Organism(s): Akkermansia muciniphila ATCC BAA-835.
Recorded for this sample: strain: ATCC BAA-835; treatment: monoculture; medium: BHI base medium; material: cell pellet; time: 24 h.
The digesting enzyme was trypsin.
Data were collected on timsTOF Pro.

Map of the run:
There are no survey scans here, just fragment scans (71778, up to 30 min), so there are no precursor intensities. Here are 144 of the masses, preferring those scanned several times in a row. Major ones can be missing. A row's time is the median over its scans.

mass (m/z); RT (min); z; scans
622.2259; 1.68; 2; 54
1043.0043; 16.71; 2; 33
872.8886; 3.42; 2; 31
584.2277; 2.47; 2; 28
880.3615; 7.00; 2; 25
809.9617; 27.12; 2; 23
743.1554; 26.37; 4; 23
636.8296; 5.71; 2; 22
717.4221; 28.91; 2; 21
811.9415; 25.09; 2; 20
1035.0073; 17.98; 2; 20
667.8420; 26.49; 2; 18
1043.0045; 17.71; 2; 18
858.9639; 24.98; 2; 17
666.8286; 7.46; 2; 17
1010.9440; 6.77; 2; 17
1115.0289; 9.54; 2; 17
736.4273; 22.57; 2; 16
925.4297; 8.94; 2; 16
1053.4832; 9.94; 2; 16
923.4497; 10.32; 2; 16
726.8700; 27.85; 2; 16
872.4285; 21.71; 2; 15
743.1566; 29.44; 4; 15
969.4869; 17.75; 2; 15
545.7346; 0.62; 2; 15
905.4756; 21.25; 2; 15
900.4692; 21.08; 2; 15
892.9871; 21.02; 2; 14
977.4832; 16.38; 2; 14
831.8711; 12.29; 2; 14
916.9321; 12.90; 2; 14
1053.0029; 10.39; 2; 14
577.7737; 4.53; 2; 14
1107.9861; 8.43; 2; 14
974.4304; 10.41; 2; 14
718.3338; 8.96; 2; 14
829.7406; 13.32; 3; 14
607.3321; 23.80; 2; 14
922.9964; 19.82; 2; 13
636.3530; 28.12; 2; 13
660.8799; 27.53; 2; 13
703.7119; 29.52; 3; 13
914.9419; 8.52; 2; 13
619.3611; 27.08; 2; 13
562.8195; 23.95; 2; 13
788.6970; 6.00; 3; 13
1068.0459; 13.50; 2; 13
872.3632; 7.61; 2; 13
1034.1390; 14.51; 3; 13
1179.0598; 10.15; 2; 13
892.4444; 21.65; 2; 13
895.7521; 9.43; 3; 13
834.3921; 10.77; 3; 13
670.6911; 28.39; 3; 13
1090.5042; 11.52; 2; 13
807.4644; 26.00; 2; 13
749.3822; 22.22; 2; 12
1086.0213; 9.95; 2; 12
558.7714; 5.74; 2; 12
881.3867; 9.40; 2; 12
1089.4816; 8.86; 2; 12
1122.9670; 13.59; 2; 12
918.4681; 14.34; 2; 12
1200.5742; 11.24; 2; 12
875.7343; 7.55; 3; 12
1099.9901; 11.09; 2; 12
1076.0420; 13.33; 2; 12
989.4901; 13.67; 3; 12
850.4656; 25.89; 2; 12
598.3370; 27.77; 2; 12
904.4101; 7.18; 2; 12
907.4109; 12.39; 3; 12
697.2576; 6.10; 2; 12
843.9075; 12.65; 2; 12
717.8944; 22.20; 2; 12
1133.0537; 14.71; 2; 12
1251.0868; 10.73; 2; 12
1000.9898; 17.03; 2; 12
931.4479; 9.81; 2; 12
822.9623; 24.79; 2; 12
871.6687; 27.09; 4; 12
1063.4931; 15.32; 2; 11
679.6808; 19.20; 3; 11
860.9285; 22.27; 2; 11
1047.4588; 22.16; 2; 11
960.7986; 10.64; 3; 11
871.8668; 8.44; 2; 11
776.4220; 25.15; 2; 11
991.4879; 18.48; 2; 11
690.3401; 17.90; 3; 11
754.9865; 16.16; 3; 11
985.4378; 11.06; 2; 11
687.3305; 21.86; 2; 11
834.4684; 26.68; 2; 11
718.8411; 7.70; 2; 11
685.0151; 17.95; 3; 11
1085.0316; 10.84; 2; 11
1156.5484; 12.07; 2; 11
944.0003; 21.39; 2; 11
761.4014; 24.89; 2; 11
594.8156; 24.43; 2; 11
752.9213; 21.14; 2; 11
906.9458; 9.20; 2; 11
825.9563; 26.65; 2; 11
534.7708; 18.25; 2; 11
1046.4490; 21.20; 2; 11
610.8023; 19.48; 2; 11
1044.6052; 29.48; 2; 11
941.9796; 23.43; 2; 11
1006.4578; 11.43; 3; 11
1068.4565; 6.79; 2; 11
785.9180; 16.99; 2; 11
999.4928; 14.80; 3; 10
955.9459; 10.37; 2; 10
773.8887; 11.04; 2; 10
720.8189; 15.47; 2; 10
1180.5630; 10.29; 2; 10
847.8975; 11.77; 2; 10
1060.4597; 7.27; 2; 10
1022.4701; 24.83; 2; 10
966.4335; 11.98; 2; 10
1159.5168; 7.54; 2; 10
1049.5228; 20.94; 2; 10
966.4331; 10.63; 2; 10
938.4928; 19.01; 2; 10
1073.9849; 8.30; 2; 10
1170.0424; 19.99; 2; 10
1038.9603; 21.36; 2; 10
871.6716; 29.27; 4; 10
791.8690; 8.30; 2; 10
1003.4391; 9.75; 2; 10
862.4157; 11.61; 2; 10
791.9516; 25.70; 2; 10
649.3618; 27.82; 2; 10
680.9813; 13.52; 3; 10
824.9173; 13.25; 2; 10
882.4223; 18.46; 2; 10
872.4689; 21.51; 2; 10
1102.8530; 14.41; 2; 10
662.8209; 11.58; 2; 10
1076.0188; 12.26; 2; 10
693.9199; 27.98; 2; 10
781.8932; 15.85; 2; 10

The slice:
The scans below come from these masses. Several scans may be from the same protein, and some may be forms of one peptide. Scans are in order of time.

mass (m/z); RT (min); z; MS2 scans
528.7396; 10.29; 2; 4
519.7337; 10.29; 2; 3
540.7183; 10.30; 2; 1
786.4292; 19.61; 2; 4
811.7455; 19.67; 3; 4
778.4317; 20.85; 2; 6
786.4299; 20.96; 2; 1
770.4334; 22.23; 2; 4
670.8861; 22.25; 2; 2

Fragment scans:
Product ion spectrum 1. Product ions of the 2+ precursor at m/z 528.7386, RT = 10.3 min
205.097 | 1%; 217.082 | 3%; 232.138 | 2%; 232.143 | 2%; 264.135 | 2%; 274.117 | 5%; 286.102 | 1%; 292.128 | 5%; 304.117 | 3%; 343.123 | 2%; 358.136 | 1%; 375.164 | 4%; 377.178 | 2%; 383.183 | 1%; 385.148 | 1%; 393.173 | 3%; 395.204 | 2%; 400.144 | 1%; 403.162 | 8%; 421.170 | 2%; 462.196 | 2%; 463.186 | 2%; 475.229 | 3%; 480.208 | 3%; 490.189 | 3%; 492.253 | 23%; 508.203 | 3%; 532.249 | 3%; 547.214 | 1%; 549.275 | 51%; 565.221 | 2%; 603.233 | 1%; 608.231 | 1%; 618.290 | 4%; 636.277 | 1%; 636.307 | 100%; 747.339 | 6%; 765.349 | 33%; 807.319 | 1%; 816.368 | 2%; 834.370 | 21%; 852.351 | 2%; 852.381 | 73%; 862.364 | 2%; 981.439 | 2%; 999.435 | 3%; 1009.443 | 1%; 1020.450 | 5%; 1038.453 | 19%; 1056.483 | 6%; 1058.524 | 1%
Peak assignments: y2 at 232.138 | y3 at 395.204 | y4 at 492.253 | y5 at 549.275 | y6 at 636.307 | y7 at 765.349 | y7(2+) at 383.183 | y8 at 852.381 | y9 at 999.435 | b2 at 205.097 | b3 at 292.128 | b4 at 421.170 | b5 at 508.203 | b6 at 565.221 | y4-NH3 at 475.229 | y5-NH3 at 532.249 | y6-H2O at 618.290 | y7-H2O at 747.339 | y8-H2O at 834.370 | y9-H2O at 981.439 | b3-H2O at 274.117 | b4-H2O at 403.162 | b5-H2O at 490.189 | b6-H2O at 547.214 | b8-H2O at 807.319 | a3 at 264.135 | a4 at 393.173 | a5 at 480.208 | int SE at 217.082 | int GPYG at 375.164
Putative IDs:
* GFSESGPYGR [0.99]
Protein: Outer membrane autotransporter barrel domain protein (Amuc_0687, B2UPY9)

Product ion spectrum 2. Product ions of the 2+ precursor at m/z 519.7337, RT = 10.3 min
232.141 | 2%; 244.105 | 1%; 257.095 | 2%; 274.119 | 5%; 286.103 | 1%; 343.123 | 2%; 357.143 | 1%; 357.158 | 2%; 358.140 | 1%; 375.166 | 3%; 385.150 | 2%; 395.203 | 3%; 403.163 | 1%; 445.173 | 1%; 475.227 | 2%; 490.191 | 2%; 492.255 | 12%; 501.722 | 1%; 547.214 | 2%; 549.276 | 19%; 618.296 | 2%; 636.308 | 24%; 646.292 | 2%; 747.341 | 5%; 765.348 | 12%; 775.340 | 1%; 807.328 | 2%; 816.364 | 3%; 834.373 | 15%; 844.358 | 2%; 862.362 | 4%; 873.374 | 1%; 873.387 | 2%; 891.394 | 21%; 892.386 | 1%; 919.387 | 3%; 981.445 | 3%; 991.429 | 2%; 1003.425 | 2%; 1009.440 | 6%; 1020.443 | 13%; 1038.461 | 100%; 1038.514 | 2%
Relative to scan 1, the neutral mass is about 18.01 Da lighter. Recurring here: scan 1's y2, y3, y4, y5, y6 and y7. Shifted by that mass: scan 1's b3 to 274.119, b4 to 403.163, b5 to 490.191, b6 to 547.214, y8 to 834.373.
Peak assignments: y2 at 232.141 | y3 at 395.203 | y4 at 492.255 | y5 at 549.276 | y6 at 636.308 | y7 at 765.348 | y8 at 834.373 | y9 at 981.445 | b3 at 274.119 | b4 at 403.163 | b5 at 490.191 | b6 at 547.214 | b8 at 807.328 | y4-NH3 at 475.227 | y6-H2O at 618.296 | y7-H2O at 747.341 | y8-H2O at 816.364 | b4-H2O at 385.150 | a4 at 375.166 | prec at 1038.461 | int S[-18.0106]ES at 286.103 | int S[-18.0106]ESG at 343.123
Putative IDs:
* GFS[-18.0106]ESGPYGR [0.85]
Protein: Outer membrane autotransporter barrel domain protein (Amuc_0687, B2UPY9)

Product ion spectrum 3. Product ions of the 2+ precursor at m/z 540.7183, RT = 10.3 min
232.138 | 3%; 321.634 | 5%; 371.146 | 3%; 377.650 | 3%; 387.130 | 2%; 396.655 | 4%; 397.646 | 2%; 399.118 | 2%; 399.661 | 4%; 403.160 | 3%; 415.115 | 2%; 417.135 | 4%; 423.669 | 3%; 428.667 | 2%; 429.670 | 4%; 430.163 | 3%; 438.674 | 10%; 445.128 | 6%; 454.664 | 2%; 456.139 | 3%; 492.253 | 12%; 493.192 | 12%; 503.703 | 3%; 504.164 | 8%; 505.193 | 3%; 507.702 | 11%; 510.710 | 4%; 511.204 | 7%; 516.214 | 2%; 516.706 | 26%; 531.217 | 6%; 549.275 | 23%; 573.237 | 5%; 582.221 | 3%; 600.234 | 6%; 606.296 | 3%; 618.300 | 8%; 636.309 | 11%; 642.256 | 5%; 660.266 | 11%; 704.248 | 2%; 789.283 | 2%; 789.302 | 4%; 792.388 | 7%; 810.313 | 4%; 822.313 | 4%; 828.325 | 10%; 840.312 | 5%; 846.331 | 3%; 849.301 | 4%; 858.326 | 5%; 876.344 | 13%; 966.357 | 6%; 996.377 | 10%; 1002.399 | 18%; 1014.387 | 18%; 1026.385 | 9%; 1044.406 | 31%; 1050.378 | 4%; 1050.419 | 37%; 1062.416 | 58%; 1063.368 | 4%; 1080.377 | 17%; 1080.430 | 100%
Relative to scan 1, this peptide measures about 23.96 Da heavier. Shared peaks include that scan's y2, y4, y5 and y6. Moved by the same mass: scan 1's b4 to 445.128, y7 to 789.302, y8 to 876.344.
Peak assignments: y2 at 232.138 | y4 at 492.253 | y5 at 549.275 | y6 at 636.309 | y7 at 789.302 | y8 at 876.344 | y8(2+) at 438.674 | b4 at 445.128 | b8 at 849.301 | y6-H2O at 618.300 | y8-H2O at 858.326 | y8-H2O(2+) at 429.670 | y8-NH3(2+) at 430.163 | y9-NH3(2+) at 503.703 | a4 at 417.135 | prec at 1080.430
Putative IDs:
* GFSESGPYGR plus an aluminium ion in place of three protons (+23.958 Da), site not determined [0.90]
Protein: Outer membrane autotransporter barrel domain protein (Amuc_0687, B2UPY9)

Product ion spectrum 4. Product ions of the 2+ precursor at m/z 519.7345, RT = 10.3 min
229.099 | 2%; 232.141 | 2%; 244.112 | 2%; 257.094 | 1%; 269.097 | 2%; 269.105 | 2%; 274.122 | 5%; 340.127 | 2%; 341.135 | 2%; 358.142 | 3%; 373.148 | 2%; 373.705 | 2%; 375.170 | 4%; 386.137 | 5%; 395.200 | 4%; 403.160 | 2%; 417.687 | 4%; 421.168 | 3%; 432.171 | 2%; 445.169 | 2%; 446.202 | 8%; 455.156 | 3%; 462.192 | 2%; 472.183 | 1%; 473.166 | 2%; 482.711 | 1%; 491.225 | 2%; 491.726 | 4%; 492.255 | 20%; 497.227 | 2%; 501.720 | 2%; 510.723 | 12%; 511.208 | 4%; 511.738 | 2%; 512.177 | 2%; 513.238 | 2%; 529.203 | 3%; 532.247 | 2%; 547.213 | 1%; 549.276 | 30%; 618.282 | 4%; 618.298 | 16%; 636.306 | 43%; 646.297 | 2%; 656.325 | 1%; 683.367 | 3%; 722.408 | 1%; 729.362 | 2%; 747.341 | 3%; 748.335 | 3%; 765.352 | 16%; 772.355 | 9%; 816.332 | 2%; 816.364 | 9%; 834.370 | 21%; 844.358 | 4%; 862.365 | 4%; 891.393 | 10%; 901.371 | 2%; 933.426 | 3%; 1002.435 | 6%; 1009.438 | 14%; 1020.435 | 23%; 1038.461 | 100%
Same precursor as scan 2 and at about the same time. Shared peaks include that scan's b6, y2, y3, y4, y5, y6, y7 and y8.
Peak assignments: y2 at 232.141 | y3 at 395.200 | y4 at 492.255 | y5 at 549.276 | y6 at 636.306 | y7 at 765.352 | y8 at 834.370 | y8(2+) at 417.687 | y9(2+) at 491.225 | b3 at 274.122 | b4 at 403.160 | b6 at 547.213 | y5-NH3 at 532.247 | y6-H2O at 618.298 | y7-H2O at 747.341 | y7-NH3 at 748.335 | y8-H2O at 816.364 | y9-NH3(2+) at 482.711 | b5-H2O at 472.183 | b6-H2O at 529.203 | prec-H2O(2+) at 510.723 | prec at 1038.461
Putative IDs:
* GFS[-18.0106]ESGPYGR [0.90]
Protein: Outer membrane autotransporter barrel domain protein (Amuc_0687, B2UPY9)

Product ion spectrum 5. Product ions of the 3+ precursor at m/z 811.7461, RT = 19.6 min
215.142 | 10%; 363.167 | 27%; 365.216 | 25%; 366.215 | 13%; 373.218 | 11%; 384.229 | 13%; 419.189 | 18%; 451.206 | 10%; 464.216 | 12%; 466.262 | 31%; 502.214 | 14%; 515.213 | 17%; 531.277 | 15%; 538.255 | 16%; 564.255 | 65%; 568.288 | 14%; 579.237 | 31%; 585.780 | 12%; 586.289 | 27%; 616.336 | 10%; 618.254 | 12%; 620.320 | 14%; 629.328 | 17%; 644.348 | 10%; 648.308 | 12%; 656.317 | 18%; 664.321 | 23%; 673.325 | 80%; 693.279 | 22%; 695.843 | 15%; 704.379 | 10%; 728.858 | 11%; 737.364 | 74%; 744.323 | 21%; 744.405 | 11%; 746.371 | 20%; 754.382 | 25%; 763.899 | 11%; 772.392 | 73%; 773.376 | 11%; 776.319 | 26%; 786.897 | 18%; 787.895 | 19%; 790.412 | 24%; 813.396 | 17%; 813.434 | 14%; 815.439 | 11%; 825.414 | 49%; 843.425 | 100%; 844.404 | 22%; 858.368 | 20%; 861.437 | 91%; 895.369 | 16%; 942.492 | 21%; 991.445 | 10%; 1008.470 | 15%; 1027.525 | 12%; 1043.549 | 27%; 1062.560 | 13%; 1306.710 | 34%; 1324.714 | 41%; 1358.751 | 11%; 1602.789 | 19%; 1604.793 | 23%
Peak assignments: none made
Putative IDs: no confident match

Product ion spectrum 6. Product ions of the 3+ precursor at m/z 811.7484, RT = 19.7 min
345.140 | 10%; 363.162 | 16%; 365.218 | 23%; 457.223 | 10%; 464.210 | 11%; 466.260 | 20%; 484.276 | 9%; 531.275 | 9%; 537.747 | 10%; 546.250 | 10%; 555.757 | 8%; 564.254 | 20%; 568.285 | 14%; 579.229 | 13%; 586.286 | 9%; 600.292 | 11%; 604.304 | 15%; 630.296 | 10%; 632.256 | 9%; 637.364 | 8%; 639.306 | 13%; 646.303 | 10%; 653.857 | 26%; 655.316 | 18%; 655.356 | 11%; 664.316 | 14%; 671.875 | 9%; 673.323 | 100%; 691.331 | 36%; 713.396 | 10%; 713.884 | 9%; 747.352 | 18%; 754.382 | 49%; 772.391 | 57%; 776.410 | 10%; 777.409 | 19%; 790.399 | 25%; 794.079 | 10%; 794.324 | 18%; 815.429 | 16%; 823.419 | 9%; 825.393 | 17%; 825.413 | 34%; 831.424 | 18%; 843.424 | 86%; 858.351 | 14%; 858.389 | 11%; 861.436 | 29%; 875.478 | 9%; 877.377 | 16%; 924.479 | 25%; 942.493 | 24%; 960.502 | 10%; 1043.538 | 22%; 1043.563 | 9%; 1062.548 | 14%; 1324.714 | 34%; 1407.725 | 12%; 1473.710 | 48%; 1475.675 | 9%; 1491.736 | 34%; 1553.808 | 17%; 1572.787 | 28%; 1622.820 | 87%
Peak assignments: none made
Putative IDs: none found

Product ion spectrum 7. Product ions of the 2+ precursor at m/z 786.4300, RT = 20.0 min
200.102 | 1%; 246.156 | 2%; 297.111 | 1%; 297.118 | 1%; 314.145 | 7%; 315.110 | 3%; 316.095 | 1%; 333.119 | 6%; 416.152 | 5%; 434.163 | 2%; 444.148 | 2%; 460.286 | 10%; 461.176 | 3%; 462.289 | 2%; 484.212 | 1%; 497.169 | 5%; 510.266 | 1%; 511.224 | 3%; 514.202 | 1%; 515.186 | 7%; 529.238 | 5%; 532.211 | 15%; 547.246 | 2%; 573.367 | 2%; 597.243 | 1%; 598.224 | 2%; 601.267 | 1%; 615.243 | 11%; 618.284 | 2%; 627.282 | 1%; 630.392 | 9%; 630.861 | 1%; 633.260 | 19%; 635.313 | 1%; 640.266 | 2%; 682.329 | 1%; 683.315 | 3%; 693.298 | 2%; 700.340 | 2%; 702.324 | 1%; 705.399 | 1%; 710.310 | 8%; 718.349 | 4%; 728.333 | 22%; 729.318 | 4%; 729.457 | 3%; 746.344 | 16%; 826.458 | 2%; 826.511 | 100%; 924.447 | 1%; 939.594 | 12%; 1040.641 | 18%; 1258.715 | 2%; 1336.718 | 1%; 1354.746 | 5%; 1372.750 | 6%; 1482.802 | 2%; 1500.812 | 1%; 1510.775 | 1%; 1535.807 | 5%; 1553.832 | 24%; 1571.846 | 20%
Peak assignments: y2 at 246.156 | y4 at 460.286 | y5 at 573.367 | y6 at 630.392 | y7 at 729.457 | y8 at 826.511 | y9 at 939.594 | y10 at 1040.641 | y11 at 1258.715 | y12 at 1372.750 | y13 at 1500.812 | b2 at 200.102 | b3 at 314.145 | b4 at 532.211 | b5 at 633.260 | b6 at 746.344 | y12-H2O at 1354.746 | y13-H2O at 1482.802 | b3-NH3 at 297.118 | b4-H2O at 514.202 | b4-NH3 at 515.186 | b5-H2O at 615.243 | b6-H2O at 728.333 | b6-NH3 at 729.318 | b8-H2O at 924.447 | a6 at 718.349 | prec at 1571.846 | int NW[+31.9898] at 333.119 | int NW[+31.9898]T-H2O at 416.152 | int NW[+31.9898]T at 434.163 | int QNW[+31.9898] at 461.176 | int NW[+31.9898]TI at 547.246
Putative IDs:
* AQNW[+31.9898]TIPVGITIAR [0.90]
Protein: Outer membrane autotransporter barrel domain protein (Amuc_0687, B2UPY9)

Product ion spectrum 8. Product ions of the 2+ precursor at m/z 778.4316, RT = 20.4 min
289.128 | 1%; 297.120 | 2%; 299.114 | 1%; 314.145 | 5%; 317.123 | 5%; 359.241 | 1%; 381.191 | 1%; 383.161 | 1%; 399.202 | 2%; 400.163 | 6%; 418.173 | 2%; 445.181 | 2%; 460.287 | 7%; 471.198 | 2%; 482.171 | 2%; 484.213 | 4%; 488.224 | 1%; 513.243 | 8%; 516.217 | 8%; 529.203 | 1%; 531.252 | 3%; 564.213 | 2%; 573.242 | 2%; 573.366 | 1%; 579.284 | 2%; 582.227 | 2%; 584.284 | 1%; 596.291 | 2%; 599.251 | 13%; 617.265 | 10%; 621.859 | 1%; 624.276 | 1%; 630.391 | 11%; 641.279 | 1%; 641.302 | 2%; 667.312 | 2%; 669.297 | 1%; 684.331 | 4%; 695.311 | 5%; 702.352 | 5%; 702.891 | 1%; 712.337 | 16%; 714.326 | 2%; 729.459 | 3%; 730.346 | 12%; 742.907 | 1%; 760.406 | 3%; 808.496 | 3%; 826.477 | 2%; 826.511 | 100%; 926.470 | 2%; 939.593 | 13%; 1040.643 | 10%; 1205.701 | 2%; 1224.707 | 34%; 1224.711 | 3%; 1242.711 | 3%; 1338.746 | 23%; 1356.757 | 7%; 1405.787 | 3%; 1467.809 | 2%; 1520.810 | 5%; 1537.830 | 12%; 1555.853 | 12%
Compared with scan 7, the neutral mass is about 16.00 Da lighter. The peaks in common include scan 7's b3, y4, y5, y6, y7, y8, y9 and y10. Moved by the same mass: that scan's b4 to 516.217, b5 to 617.265, b6 to 730.346, y11 to 1242.711, y12 to 1356.757.
Peak assignments: y3 at 359.241 | y4 at 460.287 | y5 at 573.366 | y6 at 630.391 | y7 at 729.459 | y8 at 826.511 | y9 at 939.593 | y10 at 1040.643 | y11 at 1242.711 | y11(2+) at 621.859 | y12 at 1356.757 | y13(2+) at 742.907 | b3 at 314.145 | b4 at 516.217 | b5 at 617.265 | b6 at 730.346 | b8 at 926.470 | y8-H2O at 808.496 | y11-H2O at 1224.711 | y12-H2O at 1338.746 | b3-NH3 at 297.120 | b5-H2O at 599.251 | b6-H2O at 712.337 | a4 at 488.224 | a6 at 702.352 | prec at 1555.853 | int NW[+15.9949]-CO at 289.128 | int NW[+15.9949] at 317.123 | int NW[+15.9949]T at 418.173 | int QNW[+15.9949] at 445.181 | int NW[+15.9949]TI at 531.252
Putative IDs:
* AQNW[+15.9949]TIPVGITIAR [0.90]
Protein: Outer membrane autotransporter barrel domain protein (Amuc_0687, B2UPY9)

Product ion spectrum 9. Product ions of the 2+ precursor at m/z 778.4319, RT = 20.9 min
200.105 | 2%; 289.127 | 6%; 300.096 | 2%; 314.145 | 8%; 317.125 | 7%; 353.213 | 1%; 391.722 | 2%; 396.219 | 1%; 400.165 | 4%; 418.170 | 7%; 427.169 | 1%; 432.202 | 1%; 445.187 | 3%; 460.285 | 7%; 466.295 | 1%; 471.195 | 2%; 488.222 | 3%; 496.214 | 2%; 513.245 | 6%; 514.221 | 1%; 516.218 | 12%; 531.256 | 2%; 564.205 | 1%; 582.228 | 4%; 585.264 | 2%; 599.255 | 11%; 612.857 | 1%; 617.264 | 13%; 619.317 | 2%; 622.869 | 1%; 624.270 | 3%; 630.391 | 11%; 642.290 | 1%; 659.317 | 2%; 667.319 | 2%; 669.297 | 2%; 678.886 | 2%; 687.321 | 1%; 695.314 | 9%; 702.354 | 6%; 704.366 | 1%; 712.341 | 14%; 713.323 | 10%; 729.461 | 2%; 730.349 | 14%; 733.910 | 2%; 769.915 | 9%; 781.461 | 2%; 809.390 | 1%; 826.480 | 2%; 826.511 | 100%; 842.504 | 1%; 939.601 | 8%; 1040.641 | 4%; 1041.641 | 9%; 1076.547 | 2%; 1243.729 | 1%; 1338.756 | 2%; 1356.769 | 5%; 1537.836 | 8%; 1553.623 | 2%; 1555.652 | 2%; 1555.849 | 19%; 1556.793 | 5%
Same precursor as scan 8 and at about the same time. Shared peaks include scan 8's b6, y4, y6, y7, y8, y9, y10 and y12.
Peak assignments: y4 at 460.285 | y6 at 630.391 | y7 at 729.461 | y8 at 826.511 | y9 at 939.601 | y10 at 1040.641 | y12 at 1356.769 | y12(2+) at 678.886 | b2 at 200.105 | b3 at 314.145 | b4 at 516.218 | b5 at 617.264 | b6 at 730.349 | y11-H2O(2+) at 612.857 | y12-H2O at 1338.756 | y13-H2O(2+) at 733.910 | b5-H2O at 599.255 | b6-H2O at 712.341 | b6-NH3 at 713.323 | b7-H2O at 809.390 | a4 at 488.222 | a6 at 702.354 | prec-NH3(2+) at 769.915 | prec at 1555.849 | int NW[+15.9949]-CO at 289.127 | int NW[+15.9949] at 317.125 | int NW[+15.9949]T at 418.170 | int NW[+15.9949]TI at 531.256
Putative IDs:
* AQNW[+15.9949]TIPVGITIAR [0.90]
Protein: Outer membrane autotransporter barrel domain protein (Amuc_0687, B2UPY9)

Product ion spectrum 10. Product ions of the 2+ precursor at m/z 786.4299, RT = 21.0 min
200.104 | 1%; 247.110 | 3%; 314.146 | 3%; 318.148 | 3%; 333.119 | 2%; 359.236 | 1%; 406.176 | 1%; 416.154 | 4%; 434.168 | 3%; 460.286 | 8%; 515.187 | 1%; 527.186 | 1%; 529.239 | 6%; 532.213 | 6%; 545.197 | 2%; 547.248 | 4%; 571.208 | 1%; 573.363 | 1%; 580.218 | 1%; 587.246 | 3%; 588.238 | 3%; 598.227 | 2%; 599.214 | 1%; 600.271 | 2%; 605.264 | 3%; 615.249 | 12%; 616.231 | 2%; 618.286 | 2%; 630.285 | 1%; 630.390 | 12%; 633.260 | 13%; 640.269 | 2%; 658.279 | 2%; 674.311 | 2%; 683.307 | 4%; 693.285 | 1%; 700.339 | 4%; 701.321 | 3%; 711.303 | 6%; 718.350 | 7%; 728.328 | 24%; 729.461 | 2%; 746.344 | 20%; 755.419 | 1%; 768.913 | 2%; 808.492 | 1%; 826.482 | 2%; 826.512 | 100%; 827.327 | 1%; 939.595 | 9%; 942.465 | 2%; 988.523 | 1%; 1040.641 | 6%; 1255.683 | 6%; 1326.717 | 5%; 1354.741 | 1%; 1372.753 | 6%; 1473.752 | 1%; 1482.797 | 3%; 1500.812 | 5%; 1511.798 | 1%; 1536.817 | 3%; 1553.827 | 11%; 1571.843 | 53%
The same precursor as scan 7. The peaks in common include that scan's y4, y6, y7, y8, y9, y10, y12 and y13.
Peak assignments: y3 at 359.236 | y4 at 460.286 | y6 at 630.390 | y7 at 729.461 | y8 at 826.512 | y9 at 939.595 | y10 at 1040.641 | y12 at 1372.753 | y13 at 1500.812 | b2 at 200.104 | b3 at 314.146 | b4 at 532.213 | b5 at 633.260 | b6 at 746.344 | b8 at 942.465 | y12-H2O at 1354.741 | y13-H2O at 1482.797 | b4-NH3 at 515.187 | b5-H2O at 615.249 | b5-NH3 at 616.231 | b6-H2O at 728.328 | a5 at 605.264 | a6 at 718.350 | prec at 1571.843 | int NW[+31.9898] at 333.119 | int NW[+31.9898]T-H2O at 416.154 | int NW[+31.9898]T at 434.168 | int NW[+31.9898]TI at 547.248
Putative IDs:
* AQNW[+31.9898]TIPVGITIAR [0.90]
Protein: Outer membrane autotransporter barrel domain protein (Amuc_0687, B2UPY9)

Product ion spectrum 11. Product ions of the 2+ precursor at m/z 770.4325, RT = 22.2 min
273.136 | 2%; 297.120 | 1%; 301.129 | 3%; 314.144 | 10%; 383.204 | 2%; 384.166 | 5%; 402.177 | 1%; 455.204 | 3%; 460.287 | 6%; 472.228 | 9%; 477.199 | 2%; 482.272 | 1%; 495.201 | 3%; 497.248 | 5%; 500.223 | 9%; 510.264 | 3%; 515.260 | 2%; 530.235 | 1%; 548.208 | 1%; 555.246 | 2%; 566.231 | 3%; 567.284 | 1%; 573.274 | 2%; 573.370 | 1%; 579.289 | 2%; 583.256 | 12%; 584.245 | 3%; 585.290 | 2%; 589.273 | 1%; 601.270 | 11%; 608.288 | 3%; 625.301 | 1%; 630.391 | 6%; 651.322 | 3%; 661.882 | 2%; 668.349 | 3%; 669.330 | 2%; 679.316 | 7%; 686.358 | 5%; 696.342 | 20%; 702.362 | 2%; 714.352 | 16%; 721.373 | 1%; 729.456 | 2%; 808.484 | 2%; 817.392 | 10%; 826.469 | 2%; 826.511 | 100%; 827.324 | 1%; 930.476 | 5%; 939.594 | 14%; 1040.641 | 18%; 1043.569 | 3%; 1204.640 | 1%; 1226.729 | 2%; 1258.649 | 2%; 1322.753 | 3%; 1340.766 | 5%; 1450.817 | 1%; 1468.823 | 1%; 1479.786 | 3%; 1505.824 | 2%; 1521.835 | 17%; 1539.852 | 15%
Compared with scan 8, the neutral mass is about 16.00 Da lighter. Recurring here: scan 8's b3, y4, y5, y6, y7, y8, y9 and y10. Shifted by that mass: that scan's b4 to 500.223, b5 to 601.270, b6 to 714.352, y11 to 1226.729, y12 to 1340.766.
Peak assignments: y4 at 460.287 | y5 at 573.370 | y6 at 630.391 | y7 at 729.456 | y8 at 826.511 | y9 at 939.594 | y10 at 1040.641 | y11 at 1226.729 | y12 at 1340.766 | y13 at 1468.823 | b3 at 314.144 | b4 at 500.223 | b5 at 601.270 | b6 at 714.352 | y12-H2O at 1322.753 | y12-H2O(2+) at 661.882 | y13-H2O at 1450.817 | b3-NH3 at 297.120 | b5-H2O at 583.256 | b5-NH3 at 584.245 | b6-H2O at 696.342 | a4 at 472.228 | a5 at 573.274 | a6 at 686.358 | prec at 1539.852 | int NW-CO at 273.136 | int NW at 301.129 | int NWT-H2O at 384.166 | int NWT at 402.177 | int NWTI at 515.260 | int QNWT at 530.235
Putative IDs:
* AQNWTIPVGITIAR [0.99]
Protein: Outer membrane autotransporter barrel domain protein (Amuc_0687, B2UPY9)

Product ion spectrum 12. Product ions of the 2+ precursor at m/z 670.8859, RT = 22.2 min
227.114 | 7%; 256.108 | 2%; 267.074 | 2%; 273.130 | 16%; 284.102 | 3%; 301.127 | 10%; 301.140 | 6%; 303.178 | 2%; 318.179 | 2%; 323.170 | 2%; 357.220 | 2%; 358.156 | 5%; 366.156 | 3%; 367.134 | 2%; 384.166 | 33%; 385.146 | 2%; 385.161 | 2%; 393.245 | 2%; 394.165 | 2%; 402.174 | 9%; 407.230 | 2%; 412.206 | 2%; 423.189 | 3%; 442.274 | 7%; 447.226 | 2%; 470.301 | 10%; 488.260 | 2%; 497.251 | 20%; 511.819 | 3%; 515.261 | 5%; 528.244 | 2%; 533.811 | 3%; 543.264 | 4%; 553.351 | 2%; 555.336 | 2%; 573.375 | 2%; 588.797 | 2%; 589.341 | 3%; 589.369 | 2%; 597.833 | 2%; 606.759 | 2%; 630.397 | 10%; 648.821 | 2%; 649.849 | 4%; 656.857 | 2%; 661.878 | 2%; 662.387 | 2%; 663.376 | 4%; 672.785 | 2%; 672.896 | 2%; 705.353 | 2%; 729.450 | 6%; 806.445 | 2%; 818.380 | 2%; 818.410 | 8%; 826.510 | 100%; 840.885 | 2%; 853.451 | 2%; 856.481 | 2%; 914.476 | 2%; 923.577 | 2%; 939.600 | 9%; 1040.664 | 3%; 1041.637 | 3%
Against scan 11, the neutral mass is about 199.09 Da lighter. Shared peaks include scan 11's y5, y6, y7, y8, y9 and y10. Moved by the same mass: scan 11's b4 to 301.127 (b2 here), b5 to 402.174 (b3 here), b6 to 515.261 (b4 here).
Peak assignments: y5 at 573.375 | y6 at 630.397 | y7 at 729.450 | y8 at 826.510 | y9 at 939.600 | y9(2+) at 470.301 | y10 at 1040.664 | b2 at 301.127 | b3 at 402.174 | b4 at 515.261 | y4-H2O at 442.274 | y10-H2O(2+) at 511.819 | b2-NH3 at 284.102 | b3-H2O at 384.166 | b3-NH3 at 385.146 | b4-H2O at 497.251 | a2 at 273.130 | prec-H2O(2+) at 661.878 | prec-NH3(2+) at 662.387
Putative IDs:
* NWTIPVGITIAR [0.99]
Protein: Outer membrane autotransporter barrel domain protein (Amuc_0687, B2UPY9)

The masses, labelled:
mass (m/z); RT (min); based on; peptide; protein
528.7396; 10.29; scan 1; GFSESGPYGR; Outer membrane autotransporter barrel domain protein (B2UPY9)
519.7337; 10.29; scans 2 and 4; GFS[-18.0106]ESGPYGR; Outer membrane autotransporter barrel domain protein (B2UPY9)
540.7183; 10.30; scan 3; GFSESGPYGR and an aluminium ion in place of three protons (+23.958 Da), position not fixed by the fragments; Outer membrane autotransporter barrel domain protein (B2UPY9)
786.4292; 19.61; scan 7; AQNW[+31.9898]TIPVGITIAR; Outer membrane autotransporter barrel domain protein (B2UPY9)
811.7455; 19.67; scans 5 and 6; no label; -
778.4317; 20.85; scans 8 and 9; AQNW[+15.9949]TIPVGITIAR; Outer membrane autotransporter barrel domain protein (B2UPY9)
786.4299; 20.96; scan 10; AQNW[+31.9898]TIPVGITIAR; Outer membrane autotransporter barrel domain protein (B2UPY9)
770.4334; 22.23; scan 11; AQNWTIPVGITIAR; Outer membrane autotransporter barrel domain protein (B2UPY9)
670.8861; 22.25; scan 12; NWTIPVGITIAR; Outer membrane autotransporter barrel domain protein (B2UPY9)

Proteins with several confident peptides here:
- Scans 1, 2, 3, 4, 7, 8, 9, 10, 11 and 12: 3 peptides of Outer membrane autotransporter barrel domain protein (Amuc_0687, B2UPY9). These scans cover residues 924-933 and 940-953 of its 1044 residues.